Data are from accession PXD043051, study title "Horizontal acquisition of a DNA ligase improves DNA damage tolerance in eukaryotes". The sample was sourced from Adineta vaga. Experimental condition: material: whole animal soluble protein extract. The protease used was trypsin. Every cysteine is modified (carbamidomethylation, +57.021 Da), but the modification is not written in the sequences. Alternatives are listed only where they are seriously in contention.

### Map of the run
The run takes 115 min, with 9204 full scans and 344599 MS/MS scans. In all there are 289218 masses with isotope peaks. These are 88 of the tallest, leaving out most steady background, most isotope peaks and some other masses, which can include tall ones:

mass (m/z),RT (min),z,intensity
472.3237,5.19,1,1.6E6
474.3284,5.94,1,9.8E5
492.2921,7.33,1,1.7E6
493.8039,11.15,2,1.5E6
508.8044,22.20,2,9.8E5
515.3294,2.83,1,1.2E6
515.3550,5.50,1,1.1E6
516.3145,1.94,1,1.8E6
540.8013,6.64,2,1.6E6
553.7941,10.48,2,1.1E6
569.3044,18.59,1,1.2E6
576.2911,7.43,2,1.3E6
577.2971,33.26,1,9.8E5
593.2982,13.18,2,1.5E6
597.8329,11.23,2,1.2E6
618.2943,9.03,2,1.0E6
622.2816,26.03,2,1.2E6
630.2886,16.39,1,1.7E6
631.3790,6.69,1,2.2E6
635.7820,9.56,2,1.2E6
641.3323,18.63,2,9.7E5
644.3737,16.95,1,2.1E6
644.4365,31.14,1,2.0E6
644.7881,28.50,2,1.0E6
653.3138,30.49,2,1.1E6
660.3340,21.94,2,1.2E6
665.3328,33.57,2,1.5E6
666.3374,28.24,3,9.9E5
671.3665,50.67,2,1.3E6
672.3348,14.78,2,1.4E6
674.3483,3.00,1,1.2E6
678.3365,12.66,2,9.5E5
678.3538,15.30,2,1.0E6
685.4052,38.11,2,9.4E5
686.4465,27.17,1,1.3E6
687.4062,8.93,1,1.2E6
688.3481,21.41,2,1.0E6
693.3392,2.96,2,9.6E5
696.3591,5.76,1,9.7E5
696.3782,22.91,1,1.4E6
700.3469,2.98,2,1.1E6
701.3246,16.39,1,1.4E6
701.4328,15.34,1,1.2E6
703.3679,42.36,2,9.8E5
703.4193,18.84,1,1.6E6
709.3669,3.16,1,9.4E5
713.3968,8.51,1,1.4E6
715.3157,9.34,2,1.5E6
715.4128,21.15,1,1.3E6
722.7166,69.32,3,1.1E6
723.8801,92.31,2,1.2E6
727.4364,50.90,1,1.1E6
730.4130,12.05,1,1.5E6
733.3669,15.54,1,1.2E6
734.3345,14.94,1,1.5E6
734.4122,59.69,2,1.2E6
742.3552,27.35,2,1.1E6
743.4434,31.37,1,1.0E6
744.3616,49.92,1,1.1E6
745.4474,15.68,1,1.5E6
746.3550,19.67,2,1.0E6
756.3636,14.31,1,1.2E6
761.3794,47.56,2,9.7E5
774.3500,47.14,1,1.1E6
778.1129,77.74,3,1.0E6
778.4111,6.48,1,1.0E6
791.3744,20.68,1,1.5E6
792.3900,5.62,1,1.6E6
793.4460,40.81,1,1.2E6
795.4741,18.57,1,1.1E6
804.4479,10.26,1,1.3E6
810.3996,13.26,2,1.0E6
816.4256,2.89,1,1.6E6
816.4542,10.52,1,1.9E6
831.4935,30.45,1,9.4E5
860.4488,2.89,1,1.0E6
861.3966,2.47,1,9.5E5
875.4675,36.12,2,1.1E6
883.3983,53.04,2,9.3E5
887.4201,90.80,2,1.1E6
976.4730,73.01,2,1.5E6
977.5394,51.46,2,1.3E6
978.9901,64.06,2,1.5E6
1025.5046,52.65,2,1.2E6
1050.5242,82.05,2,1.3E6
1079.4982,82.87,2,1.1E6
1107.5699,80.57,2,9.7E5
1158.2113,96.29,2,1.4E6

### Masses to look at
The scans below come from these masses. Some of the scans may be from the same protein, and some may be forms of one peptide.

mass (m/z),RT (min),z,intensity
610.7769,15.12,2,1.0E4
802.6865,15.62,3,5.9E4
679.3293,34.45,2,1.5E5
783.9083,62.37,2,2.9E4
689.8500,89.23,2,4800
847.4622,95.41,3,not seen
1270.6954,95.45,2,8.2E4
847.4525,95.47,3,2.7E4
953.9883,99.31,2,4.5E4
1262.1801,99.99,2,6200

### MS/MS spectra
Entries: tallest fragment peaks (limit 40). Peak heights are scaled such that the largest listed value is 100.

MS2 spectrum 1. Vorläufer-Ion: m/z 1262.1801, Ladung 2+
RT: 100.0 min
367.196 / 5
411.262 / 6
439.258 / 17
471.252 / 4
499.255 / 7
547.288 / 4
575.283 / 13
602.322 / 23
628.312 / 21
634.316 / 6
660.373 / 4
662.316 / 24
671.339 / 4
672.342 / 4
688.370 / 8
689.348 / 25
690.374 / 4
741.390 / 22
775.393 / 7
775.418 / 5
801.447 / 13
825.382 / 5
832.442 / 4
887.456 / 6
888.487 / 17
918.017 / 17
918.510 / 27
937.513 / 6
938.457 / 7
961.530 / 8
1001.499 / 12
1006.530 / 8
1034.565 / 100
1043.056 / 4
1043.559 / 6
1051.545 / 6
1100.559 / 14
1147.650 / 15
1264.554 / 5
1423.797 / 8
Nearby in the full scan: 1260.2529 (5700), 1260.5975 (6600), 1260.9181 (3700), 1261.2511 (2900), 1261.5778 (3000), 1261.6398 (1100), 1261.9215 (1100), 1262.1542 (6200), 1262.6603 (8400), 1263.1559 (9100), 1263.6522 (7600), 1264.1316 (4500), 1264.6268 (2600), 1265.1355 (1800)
Peaks accounted for: y9 = 1034.565 | b6 = 689.348 | b5 = 602.322 | y6 = 741.390 | y5 = 628.312 | b4 = 439.258 | y17 2+ = 918.017 | y10 = 1147.650 | b11 = 1100.559 | internal PTGGVY = 575.283 | b10 = 1001.499 | y12 = 1423.797 | y18 2+ = 961.530 | y19 2+ iso1 = 1043.559 | b8 = 887.456 | a4 = 411.262 | y8 = 937.513 | y3 = 367.196 | b6-H2O = 671.339 | y19 2+ = 1043.056
Putative IDs:
* (pyro)-QTIIYSPTGGVYILPPVINFYGK	tentative, 50%
* (pyro)-QTIIYSPTGGVYIIPPVINFYGK	tentative, 50%
The I/L forms fit the peaks equally well.

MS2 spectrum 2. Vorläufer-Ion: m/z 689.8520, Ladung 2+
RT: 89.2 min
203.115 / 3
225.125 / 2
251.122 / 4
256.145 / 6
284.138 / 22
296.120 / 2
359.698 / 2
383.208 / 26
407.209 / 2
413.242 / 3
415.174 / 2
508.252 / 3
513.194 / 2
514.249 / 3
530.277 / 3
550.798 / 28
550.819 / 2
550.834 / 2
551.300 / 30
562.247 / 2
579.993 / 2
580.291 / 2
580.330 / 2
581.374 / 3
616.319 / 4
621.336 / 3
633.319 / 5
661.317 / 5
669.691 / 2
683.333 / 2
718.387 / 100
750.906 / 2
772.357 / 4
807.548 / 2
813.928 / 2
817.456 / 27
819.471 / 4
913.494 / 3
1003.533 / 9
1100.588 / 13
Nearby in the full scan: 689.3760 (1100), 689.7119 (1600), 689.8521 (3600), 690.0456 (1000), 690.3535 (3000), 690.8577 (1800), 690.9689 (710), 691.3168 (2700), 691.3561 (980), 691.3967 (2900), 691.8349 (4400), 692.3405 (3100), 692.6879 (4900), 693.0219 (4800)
Peaks accounted for: y6 = 718.387 | y9 2+ iso1 = 551.300 | y9 2+ = 550.798 | y7 = 817.456 | internal PWV = 383.208 | internal PW = 284.138 | y9 = 1100.588 | y8 = 1003.533 | internal PW-CO = 256.145 | a5 = 633.319 | b5 = 661.317 | y10 2+ = 616.319 | a2 = 251.122 | internal MPWV = 514.249 | y5 = 621.336 | y4 = 508.252 | y6 2+ = 359.698 | b4 = 562.247
Putative IDs:
* FMPWVPIFADR	firm, 99%

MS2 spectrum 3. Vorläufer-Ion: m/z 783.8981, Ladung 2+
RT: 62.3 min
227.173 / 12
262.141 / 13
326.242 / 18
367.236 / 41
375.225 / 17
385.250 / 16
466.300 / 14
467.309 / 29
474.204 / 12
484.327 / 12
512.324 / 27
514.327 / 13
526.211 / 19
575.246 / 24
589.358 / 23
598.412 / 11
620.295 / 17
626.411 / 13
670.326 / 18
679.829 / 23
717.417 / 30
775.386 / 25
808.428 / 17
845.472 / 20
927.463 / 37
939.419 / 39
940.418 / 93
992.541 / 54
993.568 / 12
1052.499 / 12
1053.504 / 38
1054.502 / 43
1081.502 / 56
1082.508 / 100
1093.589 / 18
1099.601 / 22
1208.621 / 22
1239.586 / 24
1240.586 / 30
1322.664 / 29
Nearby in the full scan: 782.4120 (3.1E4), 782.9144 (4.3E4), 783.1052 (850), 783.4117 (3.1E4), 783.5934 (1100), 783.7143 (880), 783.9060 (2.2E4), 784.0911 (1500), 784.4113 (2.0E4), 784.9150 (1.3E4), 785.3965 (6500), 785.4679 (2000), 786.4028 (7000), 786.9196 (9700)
Peaks accounted for: y8 = 992.541 | y6 = 717.417 | y11 = 1322.664 | p-NH3 2+ = 775.386 | b5 = 575.246 | y5 = 589.358 | y10 = 1208.621 | y7 = 845.472 | y9 = 1093.589 | y3 = 375.225 | y2 = 262.141 | b4 = 474.204
Putative IDs:
* MLNDTFQQTILDK	firm, 99%

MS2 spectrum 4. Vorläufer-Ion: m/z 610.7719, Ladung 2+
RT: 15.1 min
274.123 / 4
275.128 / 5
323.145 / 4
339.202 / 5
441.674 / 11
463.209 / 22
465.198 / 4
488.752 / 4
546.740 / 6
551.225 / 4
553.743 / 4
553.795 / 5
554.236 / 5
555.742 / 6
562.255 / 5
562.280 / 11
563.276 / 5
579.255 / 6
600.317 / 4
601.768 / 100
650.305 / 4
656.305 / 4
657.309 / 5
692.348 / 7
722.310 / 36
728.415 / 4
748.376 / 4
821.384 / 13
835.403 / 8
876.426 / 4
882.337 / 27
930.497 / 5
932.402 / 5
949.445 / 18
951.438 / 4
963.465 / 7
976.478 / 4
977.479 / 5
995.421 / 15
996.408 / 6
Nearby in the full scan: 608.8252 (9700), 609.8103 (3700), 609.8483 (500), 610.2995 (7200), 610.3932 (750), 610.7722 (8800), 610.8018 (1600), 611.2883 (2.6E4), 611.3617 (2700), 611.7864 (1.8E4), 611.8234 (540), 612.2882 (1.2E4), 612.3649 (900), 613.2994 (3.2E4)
Peaks accounted for: p-H2O 2+ = 601.768 | y5 = 722.310 | y6 = 882.337 | y3 = 463.209 | y7 = 995.421 | y4 = 562.280 | y6 2+ = 441.674 | y8 2+ = 546.740 | b3 = 339.202 | internal IC = 274.123
Putative IDs:
* QPICCVQCR	firm, 99%

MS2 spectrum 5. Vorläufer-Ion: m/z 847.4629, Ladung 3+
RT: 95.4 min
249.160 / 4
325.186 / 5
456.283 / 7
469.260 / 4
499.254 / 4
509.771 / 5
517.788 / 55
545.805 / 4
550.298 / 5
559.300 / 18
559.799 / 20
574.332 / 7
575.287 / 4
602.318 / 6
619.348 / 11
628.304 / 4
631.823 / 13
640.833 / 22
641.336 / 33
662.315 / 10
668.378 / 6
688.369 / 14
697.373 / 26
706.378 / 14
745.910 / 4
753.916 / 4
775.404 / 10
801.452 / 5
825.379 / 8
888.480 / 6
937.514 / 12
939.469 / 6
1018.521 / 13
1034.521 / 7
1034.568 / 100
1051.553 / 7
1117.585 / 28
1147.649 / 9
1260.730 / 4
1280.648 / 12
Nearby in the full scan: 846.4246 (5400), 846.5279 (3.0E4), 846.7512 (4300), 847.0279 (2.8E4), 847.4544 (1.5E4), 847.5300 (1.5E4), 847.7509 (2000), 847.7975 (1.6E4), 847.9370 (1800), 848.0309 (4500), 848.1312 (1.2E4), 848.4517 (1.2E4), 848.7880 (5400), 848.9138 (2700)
Peaks accounted for: y9 = 1034.568 | y9 2+ = 517.788 | b11 = 1117.585 | b6-H2O = 688.369 | b6 = 706.378 | b10 = 1018.521 | b12 = 1280.648 | y8 = 937.514 | b5 = 619.348 | y10 = 1147.649 | b4 = 456.283 | y10 2+ = 574.332 | b5-NH3 = 602.318 | internal PPVINF = 668.378 | b3-H2O = 325.186 | y11 = 1260.730 | y8 2+ = 469.260 | y5 = 628.304 | internal PTGGVY = 575.287
Putative IDs:
* QTIIYSPTGGVYILPPVINFYGK	tentative, 45%
* QTIIYSPTGGVYIIPPVINFYGK	tentative, 45%
The I/L forms fit the peaks equally well.

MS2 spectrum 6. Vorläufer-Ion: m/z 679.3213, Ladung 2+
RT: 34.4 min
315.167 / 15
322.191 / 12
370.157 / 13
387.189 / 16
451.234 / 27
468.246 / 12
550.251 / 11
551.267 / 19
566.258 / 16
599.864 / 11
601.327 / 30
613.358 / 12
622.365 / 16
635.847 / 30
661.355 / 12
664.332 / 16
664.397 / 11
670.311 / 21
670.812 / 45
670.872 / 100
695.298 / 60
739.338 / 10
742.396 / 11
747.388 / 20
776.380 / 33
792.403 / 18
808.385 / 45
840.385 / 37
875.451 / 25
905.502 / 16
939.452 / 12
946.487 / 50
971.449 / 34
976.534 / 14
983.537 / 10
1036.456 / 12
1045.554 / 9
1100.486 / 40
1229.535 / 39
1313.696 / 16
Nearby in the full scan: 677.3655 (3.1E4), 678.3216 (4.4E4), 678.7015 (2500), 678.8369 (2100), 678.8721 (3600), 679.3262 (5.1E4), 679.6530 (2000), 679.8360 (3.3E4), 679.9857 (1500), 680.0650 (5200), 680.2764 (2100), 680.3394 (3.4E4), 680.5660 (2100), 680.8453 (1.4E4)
Peaks accounted for: y5 = 695.298 | y6 = 808.385 | p-NH3 2+ = 670.812 | y8 = 1100.486 | y9 = 1229.535 | y7 = 971.449 | y3 = 451.234 | p-H2O 2+ = 670.311 | y4 = 566.258 | b3 = 387.189 | b3-NH3 = 370.157 | b8 = 1036.456 | y2 = 322.191 | b4 = 550.251
Putative IDs:
* KEEYLEDEFR	firm, 99%

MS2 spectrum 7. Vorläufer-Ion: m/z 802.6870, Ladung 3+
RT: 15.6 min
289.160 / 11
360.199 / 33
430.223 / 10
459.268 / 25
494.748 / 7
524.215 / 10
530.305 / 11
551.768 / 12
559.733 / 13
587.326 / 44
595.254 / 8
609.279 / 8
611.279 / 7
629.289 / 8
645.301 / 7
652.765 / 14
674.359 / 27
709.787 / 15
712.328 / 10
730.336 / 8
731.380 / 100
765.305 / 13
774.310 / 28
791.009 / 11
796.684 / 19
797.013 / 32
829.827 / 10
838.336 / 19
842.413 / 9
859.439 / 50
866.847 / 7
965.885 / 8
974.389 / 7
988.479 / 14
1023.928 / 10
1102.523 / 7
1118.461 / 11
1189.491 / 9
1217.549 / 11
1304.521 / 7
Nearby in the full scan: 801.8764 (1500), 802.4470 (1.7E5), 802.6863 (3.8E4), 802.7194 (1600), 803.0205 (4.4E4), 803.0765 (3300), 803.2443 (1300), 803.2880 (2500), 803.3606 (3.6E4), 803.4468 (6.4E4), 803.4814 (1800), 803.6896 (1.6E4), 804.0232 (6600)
Peaks accounted for: -
Putative IDs: no confident match

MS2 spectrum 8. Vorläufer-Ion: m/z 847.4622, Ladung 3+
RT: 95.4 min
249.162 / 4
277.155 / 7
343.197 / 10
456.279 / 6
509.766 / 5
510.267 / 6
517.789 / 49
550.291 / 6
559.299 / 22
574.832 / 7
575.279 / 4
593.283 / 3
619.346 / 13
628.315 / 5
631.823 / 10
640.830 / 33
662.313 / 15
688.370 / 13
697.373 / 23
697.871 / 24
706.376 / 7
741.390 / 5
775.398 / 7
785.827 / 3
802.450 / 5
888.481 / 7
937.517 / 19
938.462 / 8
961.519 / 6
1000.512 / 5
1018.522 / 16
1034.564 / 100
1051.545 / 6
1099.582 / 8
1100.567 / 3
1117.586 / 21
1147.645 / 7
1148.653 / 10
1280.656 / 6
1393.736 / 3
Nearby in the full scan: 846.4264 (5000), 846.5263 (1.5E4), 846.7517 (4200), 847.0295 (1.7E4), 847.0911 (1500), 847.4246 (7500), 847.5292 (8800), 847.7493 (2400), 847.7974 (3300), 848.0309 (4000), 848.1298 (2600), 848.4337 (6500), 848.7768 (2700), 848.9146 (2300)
Peaks accounted for: y9 = 1034.564 | y9 2+ = 517.789 | b11 = 1117.586 | y8 = 937.517 | b10 = 1018.522 | b5 = 619.346 | b6-H2O = 688.370 | b3 = 343.197 | y20 2+ = 1099.582 | y10 = 1147.645 | internal IY = 277.155 | b6 = 706.376 | b12 = 1280.656 | b4 = 456.279 | y18 2+ = 961.519 | y6 = 741.390 | b10-H2O = 1000.512 | y5 = 628.315 | internal PTGGVY = 575.279 | internal IY-CO = 249.162 | b11-NH3 = 1100.567 | b13 = 1393.736
Putative IDs:
* QTIIYSPTGGVYILPPVINFYGK	tentative, 50%
* QTIIYSPTGGVYIIPPVINFYGK	tentative, 50%
The I/L forms fit the peaks equally well.

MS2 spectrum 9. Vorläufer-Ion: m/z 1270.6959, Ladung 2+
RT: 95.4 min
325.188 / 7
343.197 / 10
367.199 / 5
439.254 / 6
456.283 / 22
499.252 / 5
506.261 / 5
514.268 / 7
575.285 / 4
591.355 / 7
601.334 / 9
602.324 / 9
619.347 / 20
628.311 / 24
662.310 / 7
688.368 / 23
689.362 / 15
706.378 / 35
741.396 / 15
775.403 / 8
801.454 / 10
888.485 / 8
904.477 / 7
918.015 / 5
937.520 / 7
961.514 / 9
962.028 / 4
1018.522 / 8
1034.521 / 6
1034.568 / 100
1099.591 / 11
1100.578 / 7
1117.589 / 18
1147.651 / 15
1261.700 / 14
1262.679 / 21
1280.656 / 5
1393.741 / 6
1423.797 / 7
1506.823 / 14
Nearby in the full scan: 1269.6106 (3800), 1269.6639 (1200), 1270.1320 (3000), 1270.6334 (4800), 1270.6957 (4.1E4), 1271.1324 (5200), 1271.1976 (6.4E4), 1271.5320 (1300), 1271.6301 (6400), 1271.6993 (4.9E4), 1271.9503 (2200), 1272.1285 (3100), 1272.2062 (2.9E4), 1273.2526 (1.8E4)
Peaks accounted for: y9 = 1034.568 | b6 = 706.378 | y5 = 628.311 | b6-H2O = 688.368 | b4 = 456.283 | b5 = 619.347 | b11 = 1117.589 | y10 = 1147.651 | y6 = 741.396 | b14 = 1506.823 | p-H2O 2+ = 1261.700 | y20 2+ = 1099.591 | b3 = 343.197 | b5-NH3 = 602.324 | b5-H2O = 601.334 | b10 = 1018.522 | y12 = 1423.797 | y8 = 937.520 | y4 = 514.268 | a5 = 591.355 | b3-H2O = 325.188 | b8 = 904.477 | b13 = 1393.741 | b4-NH3 = 439.254 | y3 = 367.199 | y17 2+ = 918.015 | b12 = 1280.656 | internal PTGGVY = 575.285
Putative IDs:
* QTIIYSPTGGVYILPPVINFYGK	tentative, 50%
* QTIIYSPTGGVYIIPPVINFYGK	tentative, 50%
The I/L forms fit the peaks equally well.

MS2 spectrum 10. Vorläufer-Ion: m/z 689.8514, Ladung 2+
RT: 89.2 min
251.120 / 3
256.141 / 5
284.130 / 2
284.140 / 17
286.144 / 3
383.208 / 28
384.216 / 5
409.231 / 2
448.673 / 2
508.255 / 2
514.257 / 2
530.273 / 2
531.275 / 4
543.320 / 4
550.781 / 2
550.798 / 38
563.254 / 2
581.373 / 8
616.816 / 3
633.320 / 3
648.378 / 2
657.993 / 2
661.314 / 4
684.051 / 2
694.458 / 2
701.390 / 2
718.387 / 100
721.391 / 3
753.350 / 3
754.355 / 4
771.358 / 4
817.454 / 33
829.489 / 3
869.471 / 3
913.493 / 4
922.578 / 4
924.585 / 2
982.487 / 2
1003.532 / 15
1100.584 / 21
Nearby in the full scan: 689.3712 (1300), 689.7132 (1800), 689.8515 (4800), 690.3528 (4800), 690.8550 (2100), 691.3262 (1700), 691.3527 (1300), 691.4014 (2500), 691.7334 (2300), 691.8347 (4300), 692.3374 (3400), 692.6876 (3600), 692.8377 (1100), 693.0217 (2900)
Same precursor as scan 2 and at about the same time. Shared peaks include scan 2's b5, y4, y6, y7, y8, y9 and y9 2+.
Peaks accounted for: y6 = 718.387 | y9 2+ = 550.798 | y7 = 817.454 | internal PWV = 383.208 | y9 = 1100.584 | internal PW = 284.140 | y8 = 1003.532 | internal PW-CO = 256.141 | b5 = 661.314 | a2 = 251.120 | a5 = 633.320 | y4 = 508.255 | y7 2+ = 409.231
Putative IDs:
* FMPWVPIFADR	firm, 99%

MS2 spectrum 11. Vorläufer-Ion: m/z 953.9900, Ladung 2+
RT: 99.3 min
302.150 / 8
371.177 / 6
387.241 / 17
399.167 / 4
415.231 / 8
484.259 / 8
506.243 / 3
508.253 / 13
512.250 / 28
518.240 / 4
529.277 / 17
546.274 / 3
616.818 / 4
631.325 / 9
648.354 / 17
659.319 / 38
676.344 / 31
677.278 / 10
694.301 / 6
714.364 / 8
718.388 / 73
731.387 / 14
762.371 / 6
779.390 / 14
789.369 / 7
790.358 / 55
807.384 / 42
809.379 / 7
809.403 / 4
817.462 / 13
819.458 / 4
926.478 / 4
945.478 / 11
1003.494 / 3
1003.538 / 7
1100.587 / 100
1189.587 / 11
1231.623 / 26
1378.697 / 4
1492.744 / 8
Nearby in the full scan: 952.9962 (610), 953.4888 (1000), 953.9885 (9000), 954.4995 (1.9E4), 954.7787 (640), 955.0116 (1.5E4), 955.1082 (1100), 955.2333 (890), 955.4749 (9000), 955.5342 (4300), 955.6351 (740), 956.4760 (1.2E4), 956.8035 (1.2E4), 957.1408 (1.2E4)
Against scan 2, the neutral mass is about 528.28 Da heavier. The peaks in common include scan 2's y4, y6, y7, y8 and y9. Shifted by that mass: scan 2's b5 to 1189.587 (b10 here).
Peaks accounted for: y9 = 1100.587 | y6 = 718.388 | b7-NH3 = 790.358 | b7 = 807.384 | b6-NH3 = 659.319 | b6 = 676.344 | b5-NH3 = 512.250 | y10 = 1231.623 | b5 = 529.277 | a6 = 648.354 | a4 = 387.241 | a7 = 779.390 | y7 = 817.462 | y4 = 508.253 | b10 = 1189.587 | p-NH3 2+ = 945.478 | b4 = 415.231 | y12 = 1492.744 | b3 = 302.150 | y8 = 1003.538 | b7-H2O = 789.369 | y11 = 1378.697 | internal LNFM = 506.243
Putative IDs:
* GPFLNFMPWVPIFADR	firm, 99%

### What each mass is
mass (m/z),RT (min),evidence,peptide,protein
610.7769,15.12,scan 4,QPICCVQCR,Tudor domain-containing protein (A0A814Q844)
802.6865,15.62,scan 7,unassigned,-
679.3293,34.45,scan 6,KEEYLEDEFR,Tudor domain-containing protein (A0A814Q844)
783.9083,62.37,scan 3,MLNDTFQQTILDK,a variant or close relative of Tudor domain-containing protein (A0A814Q844)
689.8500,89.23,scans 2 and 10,FMPWVPIFADR,Uncharacterized protein (A0A814NIH3)
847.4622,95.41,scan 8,QTIIYSPTGGVYILPPVINFYGK (I or L uncertain),Uncharacterized protein (A0A814NIH3)
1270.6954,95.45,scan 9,QTIIYSPTGGVYILPPVINFYGK (I or L uncertain),Uncharacterized protein (A0A814NIH3)
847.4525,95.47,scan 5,QTIIYSPTGGVYILPPVINFYGK (I or L uncertain),Uncharacterized protein (A0A814NIH3)
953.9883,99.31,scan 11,GPFLNFMPWVPIFADR,a variant or close relative of Uncharacterized protein (A0A814NIH3)
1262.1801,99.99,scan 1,(pyro)-QTIIYSPTGGVYILPPVINFYGK (I or L uncertain),Uncharacterized protein (A0A814NIH3)

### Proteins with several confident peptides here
- Scans 1, 2, 5, 8, 9, 10 and 11: 3 peptides of Uncharacterized protein (XAT740_LOCUS17883, A0A814NIH3, Adineta ricciae) or of its close relatives.
- Scans 3, 4 and 6: 3 peptides of Tudor domain-containing protein (EDS130_LOCUS20807, A0A814Q844, Adineta ricciae) or of its close relatives.